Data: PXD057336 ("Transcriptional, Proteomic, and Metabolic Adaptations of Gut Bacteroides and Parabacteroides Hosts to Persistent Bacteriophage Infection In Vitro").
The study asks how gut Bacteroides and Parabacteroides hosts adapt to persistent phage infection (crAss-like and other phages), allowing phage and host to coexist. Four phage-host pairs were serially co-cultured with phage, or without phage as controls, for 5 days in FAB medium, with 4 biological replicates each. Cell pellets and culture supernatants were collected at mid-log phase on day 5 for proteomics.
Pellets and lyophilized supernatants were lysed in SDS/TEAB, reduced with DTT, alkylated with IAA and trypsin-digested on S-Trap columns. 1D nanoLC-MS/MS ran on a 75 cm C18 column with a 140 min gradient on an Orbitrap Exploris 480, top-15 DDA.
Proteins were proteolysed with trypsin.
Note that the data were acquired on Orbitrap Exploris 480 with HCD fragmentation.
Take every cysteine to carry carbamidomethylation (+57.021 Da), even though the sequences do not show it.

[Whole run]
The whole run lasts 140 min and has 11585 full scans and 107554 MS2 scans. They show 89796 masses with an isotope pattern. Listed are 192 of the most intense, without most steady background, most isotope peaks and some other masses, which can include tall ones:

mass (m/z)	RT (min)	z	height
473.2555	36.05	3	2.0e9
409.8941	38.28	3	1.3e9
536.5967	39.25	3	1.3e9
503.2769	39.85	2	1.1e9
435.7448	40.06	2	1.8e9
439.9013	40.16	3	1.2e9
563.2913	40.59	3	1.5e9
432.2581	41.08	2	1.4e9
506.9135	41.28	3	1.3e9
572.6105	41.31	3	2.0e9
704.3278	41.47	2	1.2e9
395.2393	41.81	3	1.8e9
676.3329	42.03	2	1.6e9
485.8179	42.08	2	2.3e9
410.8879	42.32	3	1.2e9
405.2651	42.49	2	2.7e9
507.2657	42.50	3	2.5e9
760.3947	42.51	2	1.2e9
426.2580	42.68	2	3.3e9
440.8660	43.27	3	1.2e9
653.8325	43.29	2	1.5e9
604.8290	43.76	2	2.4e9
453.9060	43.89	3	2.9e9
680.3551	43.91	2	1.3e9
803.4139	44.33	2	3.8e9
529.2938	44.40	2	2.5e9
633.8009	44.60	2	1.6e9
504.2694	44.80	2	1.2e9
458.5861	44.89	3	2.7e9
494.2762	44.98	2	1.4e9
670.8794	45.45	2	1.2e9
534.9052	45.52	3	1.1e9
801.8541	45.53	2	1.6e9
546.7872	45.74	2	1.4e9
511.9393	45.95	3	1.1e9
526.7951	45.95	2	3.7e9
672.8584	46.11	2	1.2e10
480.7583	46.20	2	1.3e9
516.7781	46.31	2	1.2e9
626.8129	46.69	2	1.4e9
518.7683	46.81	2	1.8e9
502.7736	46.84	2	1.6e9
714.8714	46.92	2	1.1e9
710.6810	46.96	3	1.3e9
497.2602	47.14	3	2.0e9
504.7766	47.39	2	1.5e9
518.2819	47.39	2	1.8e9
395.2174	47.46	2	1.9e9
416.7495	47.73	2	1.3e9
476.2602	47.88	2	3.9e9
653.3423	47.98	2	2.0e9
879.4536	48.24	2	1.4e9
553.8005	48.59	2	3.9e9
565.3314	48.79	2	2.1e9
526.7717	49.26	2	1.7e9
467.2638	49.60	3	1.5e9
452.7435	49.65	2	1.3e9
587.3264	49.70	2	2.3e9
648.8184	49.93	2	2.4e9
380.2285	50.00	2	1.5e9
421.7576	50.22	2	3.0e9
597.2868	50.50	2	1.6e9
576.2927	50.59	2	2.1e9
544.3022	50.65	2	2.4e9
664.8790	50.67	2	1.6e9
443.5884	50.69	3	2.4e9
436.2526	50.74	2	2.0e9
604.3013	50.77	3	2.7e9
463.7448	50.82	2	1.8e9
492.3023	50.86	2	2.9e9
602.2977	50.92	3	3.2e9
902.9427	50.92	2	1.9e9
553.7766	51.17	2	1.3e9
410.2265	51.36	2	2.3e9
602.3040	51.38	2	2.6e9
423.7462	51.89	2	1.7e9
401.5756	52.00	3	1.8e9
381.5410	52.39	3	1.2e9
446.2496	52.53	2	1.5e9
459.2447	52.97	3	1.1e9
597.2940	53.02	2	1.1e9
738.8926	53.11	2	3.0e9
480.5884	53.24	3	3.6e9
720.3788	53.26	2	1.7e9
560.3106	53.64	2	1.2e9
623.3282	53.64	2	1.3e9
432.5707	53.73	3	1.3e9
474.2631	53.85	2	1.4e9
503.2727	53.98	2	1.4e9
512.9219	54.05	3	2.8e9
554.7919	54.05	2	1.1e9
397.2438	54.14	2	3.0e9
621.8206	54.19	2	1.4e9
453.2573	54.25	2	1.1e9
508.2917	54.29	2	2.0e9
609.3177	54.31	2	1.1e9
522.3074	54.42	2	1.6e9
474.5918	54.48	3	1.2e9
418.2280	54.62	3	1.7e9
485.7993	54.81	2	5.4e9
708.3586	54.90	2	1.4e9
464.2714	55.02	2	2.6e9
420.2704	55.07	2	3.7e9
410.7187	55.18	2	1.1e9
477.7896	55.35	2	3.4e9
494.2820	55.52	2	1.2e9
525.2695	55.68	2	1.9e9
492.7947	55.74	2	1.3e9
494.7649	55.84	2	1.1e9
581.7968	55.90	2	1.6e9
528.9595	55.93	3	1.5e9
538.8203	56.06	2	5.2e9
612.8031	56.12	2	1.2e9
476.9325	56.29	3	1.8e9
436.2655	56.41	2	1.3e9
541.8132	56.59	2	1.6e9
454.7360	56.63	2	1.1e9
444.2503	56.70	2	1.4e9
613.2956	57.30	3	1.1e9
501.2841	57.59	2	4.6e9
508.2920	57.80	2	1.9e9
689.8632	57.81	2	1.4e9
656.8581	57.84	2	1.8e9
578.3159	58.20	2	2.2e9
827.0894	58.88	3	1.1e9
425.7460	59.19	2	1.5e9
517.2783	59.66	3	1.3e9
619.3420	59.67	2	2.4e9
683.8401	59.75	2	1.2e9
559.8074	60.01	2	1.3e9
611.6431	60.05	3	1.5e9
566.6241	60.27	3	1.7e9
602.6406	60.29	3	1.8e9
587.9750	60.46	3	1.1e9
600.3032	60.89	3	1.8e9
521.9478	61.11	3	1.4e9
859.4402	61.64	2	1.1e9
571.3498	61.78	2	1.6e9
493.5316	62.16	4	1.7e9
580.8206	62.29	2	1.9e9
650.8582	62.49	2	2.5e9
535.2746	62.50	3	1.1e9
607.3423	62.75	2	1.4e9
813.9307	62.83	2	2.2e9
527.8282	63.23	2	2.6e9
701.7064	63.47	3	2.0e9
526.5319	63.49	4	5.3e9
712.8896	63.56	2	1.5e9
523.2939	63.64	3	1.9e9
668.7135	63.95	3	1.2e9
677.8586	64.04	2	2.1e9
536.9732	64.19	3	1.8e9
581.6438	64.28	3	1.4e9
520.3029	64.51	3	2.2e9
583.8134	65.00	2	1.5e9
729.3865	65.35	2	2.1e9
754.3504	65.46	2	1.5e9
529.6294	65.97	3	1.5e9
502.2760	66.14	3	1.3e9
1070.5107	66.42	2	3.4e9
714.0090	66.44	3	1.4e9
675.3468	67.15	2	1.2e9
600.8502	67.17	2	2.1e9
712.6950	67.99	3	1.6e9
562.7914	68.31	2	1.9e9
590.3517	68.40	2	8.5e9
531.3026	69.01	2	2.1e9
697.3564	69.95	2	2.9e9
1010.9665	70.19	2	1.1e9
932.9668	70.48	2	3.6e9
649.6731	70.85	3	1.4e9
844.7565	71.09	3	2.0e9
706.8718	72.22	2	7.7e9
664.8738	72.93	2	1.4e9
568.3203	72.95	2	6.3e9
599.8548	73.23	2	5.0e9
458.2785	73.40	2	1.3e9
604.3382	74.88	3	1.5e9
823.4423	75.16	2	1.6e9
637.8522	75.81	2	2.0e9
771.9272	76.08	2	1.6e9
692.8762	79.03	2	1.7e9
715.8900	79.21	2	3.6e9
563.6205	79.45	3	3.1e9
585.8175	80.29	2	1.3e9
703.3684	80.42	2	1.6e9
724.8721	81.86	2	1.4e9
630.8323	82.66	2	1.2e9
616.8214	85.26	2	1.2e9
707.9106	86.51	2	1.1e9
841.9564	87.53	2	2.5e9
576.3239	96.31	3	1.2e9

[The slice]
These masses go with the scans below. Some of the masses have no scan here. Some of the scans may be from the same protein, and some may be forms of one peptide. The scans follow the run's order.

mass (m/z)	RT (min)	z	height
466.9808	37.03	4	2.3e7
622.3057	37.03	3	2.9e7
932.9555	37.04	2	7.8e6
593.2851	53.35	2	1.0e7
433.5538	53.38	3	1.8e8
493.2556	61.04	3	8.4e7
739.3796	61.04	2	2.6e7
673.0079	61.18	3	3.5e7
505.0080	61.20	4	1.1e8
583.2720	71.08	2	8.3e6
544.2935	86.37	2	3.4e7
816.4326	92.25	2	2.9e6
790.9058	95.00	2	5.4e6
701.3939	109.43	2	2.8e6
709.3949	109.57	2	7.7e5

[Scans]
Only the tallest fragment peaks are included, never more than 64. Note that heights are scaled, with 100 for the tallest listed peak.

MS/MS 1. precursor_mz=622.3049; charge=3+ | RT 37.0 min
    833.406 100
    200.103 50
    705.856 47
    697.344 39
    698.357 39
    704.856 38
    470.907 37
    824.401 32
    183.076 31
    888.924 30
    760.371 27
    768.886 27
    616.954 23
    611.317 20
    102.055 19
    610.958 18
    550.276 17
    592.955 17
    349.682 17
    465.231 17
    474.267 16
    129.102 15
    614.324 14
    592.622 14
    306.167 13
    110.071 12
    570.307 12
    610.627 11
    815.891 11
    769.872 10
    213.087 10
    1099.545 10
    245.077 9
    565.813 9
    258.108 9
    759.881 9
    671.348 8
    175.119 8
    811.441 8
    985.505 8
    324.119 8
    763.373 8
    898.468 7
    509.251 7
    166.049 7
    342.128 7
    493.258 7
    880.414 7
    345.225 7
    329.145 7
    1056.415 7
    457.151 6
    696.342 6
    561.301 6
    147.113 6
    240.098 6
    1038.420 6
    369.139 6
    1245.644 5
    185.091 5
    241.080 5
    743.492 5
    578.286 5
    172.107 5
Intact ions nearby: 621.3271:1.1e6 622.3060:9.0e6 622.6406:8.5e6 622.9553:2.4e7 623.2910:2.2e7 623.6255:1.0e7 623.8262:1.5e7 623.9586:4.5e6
Marked peaks: 147.113 is y1, 743.492 is y6, 565.813 is y9 2+, 1245.644 is y10, 704.856 is y11 2+, 768.886 is y12 2+, 833.406 is y13 2+, 200.103 is b2, 329.145 is b3, 129.102 is y1-H2O, 614.324 is y10-H2O 2+, 696.342 is y11-NH3 2+, 759.881 is y12-H2O 2+, 760.371 is y12-NH3 2+, 824.401 is y13-H2O 2+, 888.924 is y14-NH3 2+, 183.076 is b2-NH3, 172.107 is a2, 102.055 is E immonium
Leading candidate: AQEQYDEEEAKRLQK - 0.99
From: Signal recognition particle protein (ffh, A0A139KM24, Bacteroides intestinalis)

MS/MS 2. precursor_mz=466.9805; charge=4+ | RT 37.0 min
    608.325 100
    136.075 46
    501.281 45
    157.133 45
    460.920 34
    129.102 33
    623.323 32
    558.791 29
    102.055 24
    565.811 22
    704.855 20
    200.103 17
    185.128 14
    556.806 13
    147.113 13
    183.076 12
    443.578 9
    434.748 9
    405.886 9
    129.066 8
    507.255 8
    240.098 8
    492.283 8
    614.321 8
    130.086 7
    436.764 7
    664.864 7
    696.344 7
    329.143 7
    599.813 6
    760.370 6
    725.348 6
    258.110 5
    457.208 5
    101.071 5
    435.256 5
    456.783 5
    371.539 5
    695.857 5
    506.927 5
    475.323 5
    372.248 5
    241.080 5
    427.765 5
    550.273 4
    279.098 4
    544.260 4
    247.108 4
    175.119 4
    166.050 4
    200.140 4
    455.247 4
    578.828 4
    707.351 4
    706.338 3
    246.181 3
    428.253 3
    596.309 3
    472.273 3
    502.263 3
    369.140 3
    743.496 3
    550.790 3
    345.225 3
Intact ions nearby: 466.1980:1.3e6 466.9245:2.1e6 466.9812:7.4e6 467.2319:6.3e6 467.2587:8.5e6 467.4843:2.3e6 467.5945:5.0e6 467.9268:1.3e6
Same neutral mass as scan 1, in a different charge state and at about the same time. The peaks in common include scan 1's b2, b3, y1, y9 2+ and y11 2+.
Marked peaks: 147.113 is y1, 372.248 is y6 2+, 436.764 is y7 2+, 565.811 is y9 2+, 623.323 is y10 2+, 704.855 is y11 2+, 200.103 is b2, 329.143 is b3, 457.208 is b4, 129.102 is y1-H2O, 130.086 is y1-NH3, 427.765 is y7-H2O 2+, 428.253 is y7-NH3 2+, 492.283 is y8-H2O 2+, 556.806 is y9-H2O 2+, 614.321 is y10-H2O 2+, 695.857 is y11-H2O 2+, 696.344 is y11-NH3 2+, 760.370 is y12-NH3 2+, 183.076 is b2-NH3, 101.071 is Q immonium, 102.055 is E immonium, 136.075 is Y immonium
Leading candidate: AQEQYDEEEAKRLQK - 0.99
From: Signal recognition particle protein (ffh, A0A139KM24, Bacteroides intestinalis)

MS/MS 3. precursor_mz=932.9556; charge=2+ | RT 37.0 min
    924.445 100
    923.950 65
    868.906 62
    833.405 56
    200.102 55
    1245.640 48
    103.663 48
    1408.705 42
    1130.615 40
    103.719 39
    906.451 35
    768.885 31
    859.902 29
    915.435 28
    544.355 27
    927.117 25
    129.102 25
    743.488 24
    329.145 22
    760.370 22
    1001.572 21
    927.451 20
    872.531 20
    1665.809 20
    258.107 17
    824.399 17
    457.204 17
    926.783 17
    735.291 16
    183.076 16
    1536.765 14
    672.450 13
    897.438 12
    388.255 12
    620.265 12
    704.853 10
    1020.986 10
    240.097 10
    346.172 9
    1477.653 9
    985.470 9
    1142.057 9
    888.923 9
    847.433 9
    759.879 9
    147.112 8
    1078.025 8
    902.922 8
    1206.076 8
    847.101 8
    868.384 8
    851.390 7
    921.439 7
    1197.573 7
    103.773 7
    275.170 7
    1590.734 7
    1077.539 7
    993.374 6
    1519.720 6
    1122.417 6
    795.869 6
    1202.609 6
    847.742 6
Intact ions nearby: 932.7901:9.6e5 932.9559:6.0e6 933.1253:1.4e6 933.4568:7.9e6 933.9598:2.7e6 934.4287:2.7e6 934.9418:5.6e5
Same neutral mass as scan 2, in a different charge state and at about the same time. The peaks in common include scan 2's b2, b3, b4, y1 and y11 2+.
Marked peaks: 147.112 is y1, 275.170 is y2, 388.255 is y3, 544.355 is y4, 672.450 is y5, 743.488 is y6, 872.531 is y7, 1001.572 is y8, 1130.615 is y9, 1245.640 is y10, 1408.705 is y11, 704.853 is y11 2+, 1536.765 is y12, 768.885 is y12 2+, 1665.809 is y13, 833.405 is y13 2+, 897.438 is y14 2+, 200.102 is b2, 329.145 is b3, 457.204 is b4, 620.265 is b5, 735.291 is b6, 993.374 is b8, 1122.417 is b9, 1477.653 is b12, 1590.734 is b13, 795.869 is b13 2+, 859.902 is b14 2+, 129.102 is y1-H2O, 759.879 is y12-H2O 2+, 760.370 is y12-NH3 2+, 824.399 is y13-H2O 2+, 888.923 is y14-NH3 2+, 183.076 is b2-NH3, 851.390 is b14-NH3 2+, 923.950 is parent-H2O 2+, 924.445 is parent-NH3 2+, 240.097 is internal-QE-H2O, 258.107 is internal-QE
Leading candidate: AQEQYDEEEAKRLQK - 0.99
From: Signal recognition particle protein (ffh, A0A139KM24, Bacteroides intestinalis)

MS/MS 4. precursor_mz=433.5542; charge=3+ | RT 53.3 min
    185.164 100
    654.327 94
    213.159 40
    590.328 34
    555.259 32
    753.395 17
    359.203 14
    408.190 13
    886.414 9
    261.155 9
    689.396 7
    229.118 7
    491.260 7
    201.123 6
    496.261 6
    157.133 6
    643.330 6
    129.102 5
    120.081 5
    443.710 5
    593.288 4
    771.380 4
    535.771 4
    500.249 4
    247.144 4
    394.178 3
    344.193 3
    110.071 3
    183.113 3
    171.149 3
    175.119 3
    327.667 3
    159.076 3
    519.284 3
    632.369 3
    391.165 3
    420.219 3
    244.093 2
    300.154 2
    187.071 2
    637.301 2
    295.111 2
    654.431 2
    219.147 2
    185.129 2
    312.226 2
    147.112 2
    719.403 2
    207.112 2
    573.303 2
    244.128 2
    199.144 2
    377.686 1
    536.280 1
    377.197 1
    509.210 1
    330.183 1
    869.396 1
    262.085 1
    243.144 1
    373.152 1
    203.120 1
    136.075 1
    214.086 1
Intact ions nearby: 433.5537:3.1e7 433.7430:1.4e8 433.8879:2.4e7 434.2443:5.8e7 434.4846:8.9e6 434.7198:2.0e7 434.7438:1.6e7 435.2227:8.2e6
Marked peaks: 175.119 is y1, 359.203 is y3, 496.261 is y4, 643.330 is y5, 886.414 is y7, 443.710 is y7 2+, 500.249 is y8 2+, 535.771 is y9 2+, 593.288 is y10 2+, 229.118 is b2, 300.154 is b3, 377.686 is y6-NH3 2+, 869.396 is y7-NH3, 201.123 is a2, 110.071 is H immonium, 120.081 is F immonium
Leading candidate: LDAIDQFHPSR - 0.99
From: Signal recognition particle protein (ffh, A0A139KM24, Bacteroides intestinalis)
Probably mixed in: LVVFM(+15.99)NK [z=2] - 147.112 is y1, 213.159 is b2, 261.155 is y2, 312.226 is b3, 408.190 is y3, 555.259 is y4, 654.327 is y5, 753.395 is y6

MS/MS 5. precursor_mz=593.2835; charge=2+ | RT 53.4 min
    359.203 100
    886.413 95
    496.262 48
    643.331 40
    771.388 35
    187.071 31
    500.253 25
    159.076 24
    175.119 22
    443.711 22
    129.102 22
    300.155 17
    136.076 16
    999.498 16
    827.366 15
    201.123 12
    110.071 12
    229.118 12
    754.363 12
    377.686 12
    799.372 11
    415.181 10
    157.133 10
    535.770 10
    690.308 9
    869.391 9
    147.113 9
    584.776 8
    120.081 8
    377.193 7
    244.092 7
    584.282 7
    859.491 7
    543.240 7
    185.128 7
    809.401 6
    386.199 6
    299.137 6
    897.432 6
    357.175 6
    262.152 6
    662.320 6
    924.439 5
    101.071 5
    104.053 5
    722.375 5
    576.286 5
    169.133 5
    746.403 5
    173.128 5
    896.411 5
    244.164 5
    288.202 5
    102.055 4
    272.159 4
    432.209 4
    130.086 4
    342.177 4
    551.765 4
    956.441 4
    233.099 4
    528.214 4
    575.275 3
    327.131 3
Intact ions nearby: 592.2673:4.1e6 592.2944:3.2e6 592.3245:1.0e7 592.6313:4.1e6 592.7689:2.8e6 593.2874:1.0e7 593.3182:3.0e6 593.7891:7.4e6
Compared with scan 4, this peptide measures about 113.09 Da lighter. The two peak together, so the shorter may have broken off the longer in the ion source. Recurring here: scan 4's y1, y3, y4, y5, y7, y7 2+, y8 2+ and y9 2+. Moved by the same mass: that scan's b3 to 187.071 (b2 here).
Marked peaks: 175.119 is y1, 262.152 is y2, 359.203 is y3, 496.262 is y4, 643.331 is y5, 771.388 is y6, 386.199 is y6 2+, 886.413 is y7, 443.711 is y7 2+, 999.498 is y8, 500.253 is y8 2+, 535.770 is y9 2+, 187.071 is b2, 300.155 is b3, 415.181 is b4, 543.240 is b5, 690.308 is b6, 827.366 is b7, 342.177 is y3-NH3, 754.363 is y6-NH3, 377.193 is y6-H2O 2+, 377.686 is y6-NH3 2+, 869.391 is y7-NH3, 159.076 is a2, 272.159 is a3, 799.372 is a7, 584.282 is parent-H2O 2+, 584.776 is parent-NH3 2+, 157.133 is internal-AI-CO, 185.128 is internal-AI, 201.123 is internal-ID-CO, 229.118 is internal-ID, 244.092 is internal-DQ, 357.175 is internal-IDQ, 101.071 is Q immonium, 110.071 is H immonium, 120.081 is F immonium
Leading candidate: DAIDQFHPSR - 0.99
From: Signal recognition particle protein (ffh, A0A139KM24, Bacteroides intestinalis)

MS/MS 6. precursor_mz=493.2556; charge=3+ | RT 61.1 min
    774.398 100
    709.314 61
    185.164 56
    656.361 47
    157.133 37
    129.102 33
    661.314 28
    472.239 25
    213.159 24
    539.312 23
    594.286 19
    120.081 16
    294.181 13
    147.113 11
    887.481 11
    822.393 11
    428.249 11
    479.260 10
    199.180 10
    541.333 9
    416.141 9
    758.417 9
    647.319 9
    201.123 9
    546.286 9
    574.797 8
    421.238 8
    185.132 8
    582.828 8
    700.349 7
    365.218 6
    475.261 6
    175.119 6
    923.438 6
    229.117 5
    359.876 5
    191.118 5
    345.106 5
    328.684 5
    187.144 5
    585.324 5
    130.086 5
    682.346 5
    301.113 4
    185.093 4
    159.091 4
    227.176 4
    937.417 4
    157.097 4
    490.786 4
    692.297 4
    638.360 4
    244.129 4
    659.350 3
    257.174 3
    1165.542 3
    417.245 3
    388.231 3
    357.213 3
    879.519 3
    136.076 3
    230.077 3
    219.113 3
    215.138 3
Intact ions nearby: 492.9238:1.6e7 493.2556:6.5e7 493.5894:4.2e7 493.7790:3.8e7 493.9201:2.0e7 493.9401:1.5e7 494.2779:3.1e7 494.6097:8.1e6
Marked peaks: 147.113 is y1, 294.181 is y2, 365.218 is y3, 479.260 is y4, 594.286 is y5, 709.314 is y6, 822.393 is y7, 937.417 is y8, 1165.542 is y10, 647.319 is y11 2+, 428.249 is b4, 541.333 is b5, 656.361 is b6, 328.684 is b6 2+, 129.102 is y1-H2O, 130.086 is y1-NH3, 157.133 is a2, 301.113 is internal-DNA, 345.106 is internal-DDN, 357.213 is internal-IKD, 416.141 is internal-DDNA, 472.239 is internal-KDID, 120.081 is F immonium
Leading candidate: AIKDIDIDDNAFK - 0.99
From: Signal recognition particle protein (ffh, A0A139KM24, Bacteroides intestinalis)

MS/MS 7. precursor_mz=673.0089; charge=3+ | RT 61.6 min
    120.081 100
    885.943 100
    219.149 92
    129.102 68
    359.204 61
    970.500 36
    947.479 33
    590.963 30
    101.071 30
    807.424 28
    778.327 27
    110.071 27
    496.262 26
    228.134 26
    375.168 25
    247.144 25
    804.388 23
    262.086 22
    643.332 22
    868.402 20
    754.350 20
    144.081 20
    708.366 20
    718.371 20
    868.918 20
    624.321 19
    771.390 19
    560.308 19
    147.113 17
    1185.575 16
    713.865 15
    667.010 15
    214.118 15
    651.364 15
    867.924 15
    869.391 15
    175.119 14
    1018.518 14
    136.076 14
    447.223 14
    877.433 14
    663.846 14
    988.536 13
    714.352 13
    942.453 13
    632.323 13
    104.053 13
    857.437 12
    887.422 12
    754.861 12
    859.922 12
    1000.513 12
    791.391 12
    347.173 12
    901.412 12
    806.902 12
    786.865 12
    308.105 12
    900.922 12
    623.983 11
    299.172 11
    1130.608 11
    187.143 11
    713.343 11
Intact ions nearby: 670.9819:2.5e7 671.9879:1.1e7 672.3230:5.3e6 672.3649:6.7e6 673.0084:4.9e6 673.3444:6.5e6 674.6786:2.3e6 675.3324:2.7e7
Against scan 4, this peptide measures about 718.36 Da heavier. Shared peaks include that scan's y1, y3, y4 and y5. Moved by the same mass: scan 4's b2 to 947.479 (b9 here), b3 to 1018.518 (b10 here).
Marked peaks: 175.119 is y1, 359.204 is y3, 496.262 is y4, 643.332 is y5, 771.390 is y6, 1185.575 is y10, 806.902 is y14 2+, 857.437 is y15 2+, 885.943 is y16 2+, 590.963 is y16 3+, 623.983 is y17 3+, 247.144 is b2, 947.479 is b9, 1018.518 is b10, 868.402 is y7-H2O, 869.391 is y7-NH3, 877.433 is y16-NH3 2+, 1000.513 is b10-H2O, 219.149 is a2, 667.010 is parent-H2O 3+, 101.071 is Q immonium, 110.071 is H immonium, 120.081 is F immonium, 624.321 is y17 3+ 13C
Leading candidate: FVGTGEKLDAIDQFHPSR - 0.99
From: Signal recognition particle protein (ffh, A0A139KM24, Bacteroides intestinalis)

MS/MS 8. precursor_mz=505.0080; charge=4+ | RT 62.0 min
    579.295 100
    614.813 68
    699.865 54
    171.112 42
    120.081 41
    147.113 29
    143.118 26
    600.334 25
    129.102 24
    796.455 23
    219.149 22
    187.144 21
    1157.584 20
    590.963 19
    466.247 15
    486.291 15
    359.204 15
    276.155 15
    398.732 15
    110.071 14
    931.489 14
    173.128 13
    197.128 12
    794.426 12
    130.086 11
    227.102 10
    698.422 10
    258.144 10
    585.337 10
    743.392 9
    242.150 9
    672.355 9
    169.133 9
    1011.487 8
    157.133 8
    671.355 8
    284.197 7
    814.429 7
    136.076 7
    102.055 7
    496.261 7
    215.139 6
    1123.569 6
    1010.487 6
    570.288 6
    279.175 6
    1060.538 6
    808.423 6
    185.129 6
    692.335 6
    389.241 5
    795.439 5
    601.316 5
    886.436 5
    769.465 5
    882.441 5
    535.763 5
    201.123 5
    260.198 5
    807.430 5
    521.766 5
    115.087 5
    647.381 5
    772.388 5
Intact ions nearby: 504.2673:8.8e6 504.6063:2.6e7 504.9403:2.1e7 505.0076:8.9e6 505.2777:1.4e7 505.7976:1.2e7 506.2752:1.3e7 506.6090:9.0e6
Same neutral mass as scan 7, in a different charge state and at about the same time. Recurring here: scan 7's y3, y4 and y16 3+.
Marked peaks: 359.204 is y3, 496.261 is y4, 535.763 is y9 2+, 590.963 is y16 3+, 614.813 is b12-H2O 2+, 219.149 is a2, 258.144 is internal-VGT, 102.055 is E immonium, 110.071 is H immonium, 120.081 is F immonium
Leading candidate: FVGTGEKLDAIDQFHPSR - 0.60
From: Signal recognition particle protein (ffh, A0A139KM24, Bacteroides intestinalis), if the peptide is right
Probably mixed in: TVREVLAAADPELK [z=3] - 147.113 is y1, 201.123 is b2, 260.198 is y2, 389.241 is y3, 486.291 is y4, 585.337 is b5, 601.316 is y5, 672.355 is y6, 698.422 is b6, 743.392 is y7, 814.429 is y8

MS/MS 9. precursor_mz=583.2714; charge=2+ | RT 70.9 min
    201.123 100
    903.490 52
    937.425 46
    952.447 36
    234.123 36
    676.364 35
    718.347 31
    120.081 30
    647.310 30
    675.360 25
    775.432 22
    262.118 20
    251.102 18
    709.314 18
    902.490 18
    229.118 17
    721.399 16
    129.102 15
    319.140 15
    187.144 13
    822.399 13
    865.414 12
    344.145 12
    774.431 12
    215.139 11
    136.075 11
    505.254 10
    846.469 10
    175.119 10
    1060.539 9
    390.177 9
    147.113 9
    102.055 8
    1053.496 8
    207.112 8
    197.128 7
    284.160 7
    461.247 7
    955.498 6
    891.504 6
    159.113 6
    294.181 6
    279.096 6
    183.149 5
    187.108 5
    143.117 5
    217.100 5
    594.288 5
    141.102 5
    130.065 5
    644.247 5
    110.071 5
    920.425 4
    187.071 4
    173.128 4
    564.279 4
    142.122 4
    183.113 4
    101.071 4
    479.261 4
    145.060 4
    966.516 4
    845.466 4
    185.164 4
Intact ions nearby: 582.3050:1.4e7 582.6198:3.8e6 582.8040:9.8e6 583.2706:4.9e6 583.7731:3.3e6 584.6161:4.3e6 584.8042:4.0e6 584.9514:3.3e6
Against scan 6, this peptide measures about 312.22 Da lighter. Shared peaks include that scan's y1, y2, y4, y5, y6, y7 and y8. Moved by the same mass: that scan's b5 to 229.118 (b2 here), b6 to 344.145 (b3 here).
Marked peaks: 147.113 is y1, 294.181 is y2, 479.261 is y4, 594.288 is y5, 709.314 is y6, 822.399 is y7, 937.425 is y8, 229.118 is b2, 344.145 is b3, 129.102 is y1-H2O, 461.247 is y4-H2O, 201.123 is a2, 120.081 is F immonium
Leading candidate: DIDIDDNAFK - 0.99
From: Signal recognition particle protein (ffh, A0A139KM24, Bacteroides intestinalis)
Probably mixed in: NFGAVGIGLCR [z=2] - 175.119 is y1, 262.118 is b2, 319.140 is b3, 390.177 is b4, 505.254 is y4, 675.360 is y6, 774.431 is y7, 845.466 is y8, 902.490 is y9

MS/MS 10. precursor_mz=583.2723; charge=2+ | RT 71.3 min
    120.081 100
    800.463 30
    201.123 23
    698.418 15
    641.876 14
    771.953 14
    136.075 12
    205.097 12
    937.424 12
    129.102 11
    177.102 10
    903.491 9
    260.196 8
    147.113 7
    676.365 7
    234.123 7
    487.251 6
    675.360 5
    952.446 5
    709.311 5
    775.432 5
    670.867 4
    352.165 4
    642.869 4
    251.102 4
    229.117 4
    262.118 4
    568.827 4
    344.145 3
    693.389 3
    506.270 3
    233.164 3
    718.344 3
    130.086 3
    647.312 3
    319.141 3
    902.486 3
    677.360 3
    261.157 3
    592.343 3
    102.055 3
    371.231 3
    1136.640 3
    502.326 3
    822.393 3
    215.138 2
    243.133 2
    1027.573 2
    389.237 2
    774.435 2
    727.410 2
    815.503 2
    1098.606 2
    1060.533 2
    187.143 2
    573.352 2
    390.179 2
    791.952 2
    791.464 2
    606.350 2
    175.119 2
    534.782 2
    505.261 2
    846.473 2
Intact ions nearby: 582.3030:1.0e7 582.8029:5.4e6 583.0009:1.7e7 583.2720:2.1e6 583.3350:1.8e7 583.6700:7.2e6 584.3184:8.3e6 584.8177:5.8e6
Same precursor as scan 9 and at about the same time. Recurring here: that scan's b2, b3, y1, y6, y7 and y8.
Marked peaks: 147.113 is y1, 709.311 is y6, 822.393 is y7, 937.424 is y8, 229.117 is b2, 344.145 is b3, 129.102 is y1-H2O, 130.086 is y1-NH3, 201.123 is a2, 120.081 is F immonium
Leading candidate: DIDIDDNAFK - 0.90
From: Signal recognition particle protein (ffh, A0A139KM24, Bacteroides intestinalis)
Probably mixed in: NFGAVGIGLCR [z=2] - 175.119 is y1, 262.118 is b2, 319.141 is b3, 390.179 is b4, 675.360 is y6, 902.486 is y9

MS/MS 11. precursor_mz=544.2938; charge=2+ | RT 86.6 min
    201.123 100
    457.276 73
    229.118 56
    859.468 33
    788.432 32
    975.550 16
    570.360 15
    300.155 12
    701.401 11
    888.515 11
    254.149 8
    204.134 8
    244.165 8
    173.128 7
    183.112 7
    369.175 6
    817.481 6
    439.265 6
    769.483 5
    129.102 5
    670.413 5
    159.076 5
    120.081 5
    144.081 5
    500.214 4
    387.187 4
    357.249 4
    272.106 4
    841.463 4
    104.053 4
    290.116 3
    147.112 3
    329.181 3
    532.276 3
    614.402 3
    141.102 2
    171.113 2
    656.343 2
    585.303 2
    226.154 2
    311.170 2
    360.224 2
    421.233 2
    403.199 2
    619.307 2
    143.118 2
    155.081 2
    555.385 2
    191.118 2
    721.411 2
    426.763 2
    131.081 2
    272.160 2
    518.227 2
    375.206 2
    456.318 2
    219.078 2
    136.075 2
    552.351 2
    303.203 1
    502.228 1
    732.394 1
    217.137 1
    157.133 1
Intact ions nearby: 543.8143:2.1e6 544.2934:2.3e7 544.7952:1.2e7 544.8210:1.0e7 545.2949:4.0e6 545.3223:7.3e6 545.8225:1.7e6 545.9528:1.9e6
Marked peaks: 147.112 is y1, 204.134 is y2, 303.203 is y3, 360.224 is y4, 457.276 is y5, 570.360 is y6, 701.401 is y7, 788.432 is y8, 859.468 is y9, 229.118 is b2, 300.155 is b3, 387.187 is b4, 518.227 is b5, 129.102 is y1-H2O, 841.463 is y9-H2O, 421.233 is y9-H2O 2+, 369.175 is b4-H2O, 500.214 is b5-H2O, 201.123 is a2, 272.160 is a3, 131.081 is internal-AS-CO, 155.081 is internal-PG, 159.076 is internal-AS, 219.078 is internal-SM, 254.149 is internal-PGV, 272.106 is internal-ASM-H2O, 290.116 is internal-ASM, 311.170 is internal-PGVG, 403.199 is internal-LASM, 104.053 is M immonium
Leading candidate: DLASMIPGVGK - 0.99
From: Signal recognition particle protein (ffh, A0A139KM24, Bacteroides intestinalis)
Probably mixed in: ISAFDVVLPK [z=2] - 244.165 is y2, 357.249 is y3, 456.318 is y4, 555.385 is y5, 670.413 is y6, 732.394 is b7, 817.481 is y7, 888.515 is y8, 975.550 is y9

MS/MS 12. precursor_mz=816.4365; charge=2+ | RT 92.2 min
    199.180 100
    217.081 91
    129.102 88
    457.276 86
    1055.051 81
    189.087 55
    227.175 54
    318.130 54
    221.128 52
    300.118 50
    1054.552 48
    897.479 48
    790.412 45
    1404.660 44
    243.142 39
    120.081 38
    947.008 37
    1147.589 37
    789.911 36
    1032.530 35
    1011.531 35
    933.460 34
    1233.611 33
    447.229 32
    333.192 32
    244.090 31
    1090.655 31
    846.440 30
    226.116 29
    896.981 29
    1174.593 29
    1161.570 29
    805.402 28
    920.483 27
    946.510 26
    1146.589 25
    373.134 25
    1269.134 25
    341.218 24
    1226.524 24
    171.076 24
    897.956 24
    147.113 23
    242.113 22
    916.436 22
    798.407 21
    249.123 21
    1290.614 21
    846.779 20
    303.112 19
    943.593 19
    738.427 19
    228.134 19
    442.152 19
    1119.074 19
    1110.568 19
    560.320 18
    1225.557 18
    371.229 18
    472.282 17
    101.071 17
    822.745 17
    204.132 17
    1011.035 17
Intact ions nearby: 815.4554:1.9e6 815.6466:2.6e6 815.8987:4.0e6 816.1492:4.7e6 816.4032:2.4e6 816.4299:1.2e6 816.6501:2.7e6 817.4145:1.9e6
Marked peaks: 147.113 is y1, 204.132 is y2, 457.276 is y5, 303.112 is b3, 1174.593 is b11, 129.102 is y1-H2O
Leading candidate: MGNLKDLASMIPGVGK isolated at M+1 - 0.55
From: Signal recognition particle protein (ffh, A0A139KM24, Bacteroides intestinalis), if the peptide is right

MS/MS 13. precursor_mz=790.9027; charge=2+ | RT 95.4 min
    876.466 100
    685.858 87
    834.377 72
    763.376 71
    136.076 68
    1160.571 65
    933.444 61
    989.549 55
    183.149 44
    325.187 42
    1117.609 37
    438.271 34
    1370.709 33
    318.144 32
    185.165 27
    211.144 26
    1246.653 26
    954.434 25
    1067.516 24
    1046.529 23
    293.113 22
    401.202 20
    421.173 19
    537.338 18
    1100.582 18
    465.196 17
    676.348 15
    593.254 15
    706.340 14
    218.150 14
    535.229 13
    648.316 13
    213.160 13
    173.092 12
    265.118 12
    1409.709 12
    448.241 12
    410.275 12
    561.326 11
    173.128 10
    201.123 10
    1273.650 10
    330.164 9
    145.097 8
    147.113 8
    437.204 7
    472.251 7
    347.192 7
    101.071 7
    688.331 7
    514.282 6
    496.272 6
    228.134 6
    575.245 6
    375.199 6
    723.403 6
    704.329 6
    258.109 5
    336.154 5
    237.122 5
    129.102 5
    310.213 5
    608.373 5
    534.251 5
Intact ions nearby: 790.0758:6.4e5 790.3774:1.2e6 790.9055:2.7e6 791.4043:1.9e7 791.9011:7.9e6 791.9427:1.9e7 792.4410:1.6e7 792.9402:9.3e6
Marked peaks: 375.199 is y3, 472.251 is y4, 704.329 is y6, 954.434 is y8, 1067.516 is y9, 201.123 is b2, 330.164 is b3, 401.202 is b4, 514.282 is b5, 496.272 is b5-H2O, 173.128 is a2, 136.076 is Y immonium
Leading candidate: SIEAIIYSMTPAER - 0.90
From: Signal recognition particle protein (ffh, A0A139KM24, Bacteroides intestinalis)

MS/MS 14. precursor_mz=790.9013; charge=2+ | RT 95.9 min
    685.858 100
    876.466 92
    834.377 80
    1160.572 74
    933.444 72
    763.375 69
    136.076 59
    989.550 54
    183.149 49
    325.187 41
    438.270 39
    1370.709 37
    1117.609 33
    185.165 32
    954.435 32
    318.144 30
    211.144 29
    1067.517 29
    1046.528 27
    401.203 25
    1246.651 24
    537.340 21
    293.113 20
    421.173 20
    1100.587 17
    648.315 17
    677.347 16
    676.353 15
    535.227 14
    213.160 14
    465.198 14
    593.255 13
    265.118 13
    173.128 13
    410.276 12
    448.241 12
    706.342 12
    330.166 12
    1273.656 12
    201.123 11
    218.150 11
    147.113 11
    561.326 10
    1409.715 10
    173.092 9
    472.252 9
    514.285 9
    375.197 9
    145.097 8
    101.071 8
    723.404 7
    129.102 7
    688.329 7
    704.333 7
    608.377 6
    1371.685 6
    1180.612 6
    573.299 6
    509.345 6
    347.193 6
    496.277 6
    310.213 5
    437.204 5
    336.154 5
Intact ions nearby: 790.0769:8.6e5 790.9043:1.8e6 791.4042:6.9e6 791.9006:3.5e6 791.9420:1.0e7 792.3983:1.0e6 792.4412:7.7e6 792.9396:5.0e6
Same precursor as scan 13. Recurring here: scan 13's b3, b4, b5, y3, y4, y6, y8 and y9.
Marked peaks: 375.197 is y3, 472.252 is y4, 573.299 is y5, 704.333 is y6, 954.435 is y8, 1067.517 is y9, 1180.612 is y10, 201.123 is b2, 330.166 is b3, 401.203 is b4, 514.285 is b5, 496.277 is b5-H2O, 173.128 is a2, 136.076 is Y immonium
Leading candidate: SIEAIIYSMTPAER - 0.99
From: Signal recognition particle protein (ffh, A0A139KM24, Bacteroides intestinalis)
Probably mixed in: ATYEQILSDLTEAK [z=2] - 147.113 is y1, 173.092 is b2, 218.150 is y2, 336.154 is b3, 347.193 is y3, 448.241 is y4, 465.198 is b4, 561.326 is y5, 593.255 is b5, 676.353 is y6, 706.342 is b6, 876.466 is y8, 989.550 is y9, 1117.609 is y10, 1246.651 is y11, 1409.715 is y12

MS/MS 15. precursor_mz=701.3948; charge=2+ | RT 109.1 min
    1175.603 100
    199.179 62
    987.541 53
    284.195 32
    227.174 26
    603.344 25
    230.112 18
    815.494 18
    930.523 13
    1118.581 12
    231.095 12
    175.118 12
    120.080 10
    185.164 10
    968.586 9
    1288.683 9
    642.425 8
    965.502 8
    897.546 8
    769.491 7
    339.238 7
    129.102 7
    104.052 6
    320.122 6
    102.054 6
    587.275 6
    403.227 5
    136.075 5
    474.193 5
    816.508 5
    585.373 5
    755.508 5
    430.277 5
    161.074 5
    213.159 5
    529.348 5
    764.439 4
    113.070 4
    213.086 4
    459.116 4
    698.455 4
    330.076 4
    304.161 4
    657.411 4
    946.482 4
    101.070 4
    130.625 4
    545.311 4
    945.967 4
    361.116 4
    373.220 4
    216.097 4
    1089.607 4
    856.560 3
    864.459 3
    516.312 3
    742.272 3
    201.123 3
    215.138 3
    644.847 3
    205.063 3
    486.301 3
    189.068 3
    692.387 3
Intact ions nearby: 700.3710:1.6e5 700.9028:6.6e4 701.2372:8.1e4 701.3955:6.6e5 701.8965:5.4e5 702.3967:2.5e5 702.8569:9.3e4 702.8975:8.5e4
Marked peaks: 175.118 is y1, 304.161 is y2, 403.227 is y3, 516.312 is y4, 603.344 is y5, 815.494 is y7, 930.523 is y8, 987.541 is y9, 1118.581 is y10, 1175.603 is y11, 1288.683 is y12, 644.847 is y12 2+, 227.174 is b2, 284.195 is b3, 199.179 is a2, 692.387 is parent-H2O 2+, 161.074 is internal-GM-CO, 185.164 is internal-IV-CO, 189.068 is internal-GM, 201.123 is internal-SL, 213.159 is internal-IV, 361.116 is internal-GMGD, 102.054 is E immonium, 104.052 is M immonium
Leading candidate: ILGMGDIVSLVER - 0.99
From: Signal recognition particle protein (ffh, A0A139KM24, Bacteroides intestinalis)

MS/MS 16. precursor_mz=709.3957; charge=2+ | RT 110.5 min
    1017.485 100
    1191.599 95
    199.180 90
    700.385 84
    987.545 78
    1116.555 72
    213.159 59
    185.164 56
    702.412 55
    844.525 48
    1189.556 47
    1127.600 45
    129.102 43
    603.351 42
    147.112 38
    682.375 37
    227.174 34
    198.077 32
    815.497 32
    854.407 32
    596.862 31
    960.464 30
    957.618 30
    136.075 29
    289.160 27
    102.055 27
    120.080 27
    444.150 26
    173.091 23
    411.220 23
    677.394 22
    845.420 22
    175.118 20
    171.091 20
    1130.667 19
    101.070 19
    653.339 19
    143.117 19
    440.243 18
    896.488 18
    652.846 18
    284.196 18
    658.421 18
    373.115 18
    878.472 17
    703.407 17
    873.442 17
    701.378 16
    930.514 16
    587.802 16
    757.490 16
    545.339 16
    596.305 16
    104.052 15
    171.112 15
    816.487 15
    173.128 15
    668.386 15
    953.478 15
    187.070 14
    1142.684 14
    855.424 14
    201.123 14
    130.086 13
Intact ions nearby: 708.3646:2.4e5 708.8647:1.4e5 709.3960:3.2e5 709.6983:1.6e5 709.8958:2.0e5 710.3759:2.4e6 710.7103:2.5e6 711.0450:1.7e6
Compared with scan 15, this peptide measures about 16.00 Da heavier. Recurring here: scan 15's b2, b3, y1, y7, y8 and y9. Shifted by that mass, divided by the ion's charge: that scan's y11 to 1191.599, y12 2+ to 652.846.
Marked peaks: 175.118 is y1, 702.412 is y6, 815.497 is y7, 930.514 is y8, 987.545 is y9, 1191.599 is y11, 596.305 is y11 2+, 652.846 is y12 2+, 227.174 is b2, 284.196 is b3, 1127.600 is y11-CH4SO, 199.180 is a2, 700.385 is parent-H2O 2+, 102.055 is E immonium, 104.052 is M immonium
Leading candidate: ILGM(+15.99)GDIVSLVER - 0.90
From: Signal recognition particle protein (ffh, A0A139KM24, Bacteroides intestinalis)
Probably mixed in: IVISQANSTVVGDYGTITYK [z=3] - 147.112 is y1, 213.159 is b2, 411.220 is y3, 682.375 is y6, 960.464 is y8, 1017.485 is y9, 1116.555 is y10

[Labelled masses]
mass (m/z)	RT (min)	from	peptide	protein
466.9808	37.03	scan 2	AQEQYDEEEAKRLQK	ffh
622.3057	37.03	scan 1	AQEQYDEEEAKRLQK	ffh
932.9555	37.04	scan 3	AQEQYDEEEAKRLQK	ffh
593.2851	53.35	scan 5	DAIDQFHPSR	ffh
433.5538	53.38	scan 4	LDAIDQFHPSR	ffh
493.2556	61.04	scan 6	AIKDIDIDDNAFK	ffh
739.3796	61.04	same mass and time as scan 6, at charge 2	AIKDIDIDDNAFK	ffh
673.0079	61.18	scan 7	FVGTGEKLDAIDQFHPSR	ffh
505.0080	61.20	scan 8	FVGTGEKLDAIDQFHPSR (uncertain)	ffh, if the peptide is right
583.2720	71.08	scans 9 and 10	DIDIDDNAFK	ffh
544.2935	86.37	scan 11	DLASMIPGVGK	ffh
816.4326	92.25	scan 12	MGNLKDLASMIPGVGK isolated at M+1 (uncertain)	ffh, if the peptide is right
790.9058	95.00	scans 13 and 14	SIEAIIYSMTPAER	ffh
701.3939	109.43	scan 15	ILGMGDIVSLVER	ffh
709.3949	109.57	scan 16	ILGM(+15.99)GDIVSLVER	ffh

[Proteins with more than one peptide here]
- Scans 1, 2, 3, 4, 5, 6, 7, 9, 10, 11, 13, 14, 15 and 16: 9 peptides of Signal recognition particle protein (ffh, A0A139KM24, Bacteroides intestinalis). These scans cover residues 271-288, 293-320 and 347-384 of its 439 residues. Scans 8 and 12 may belong here too.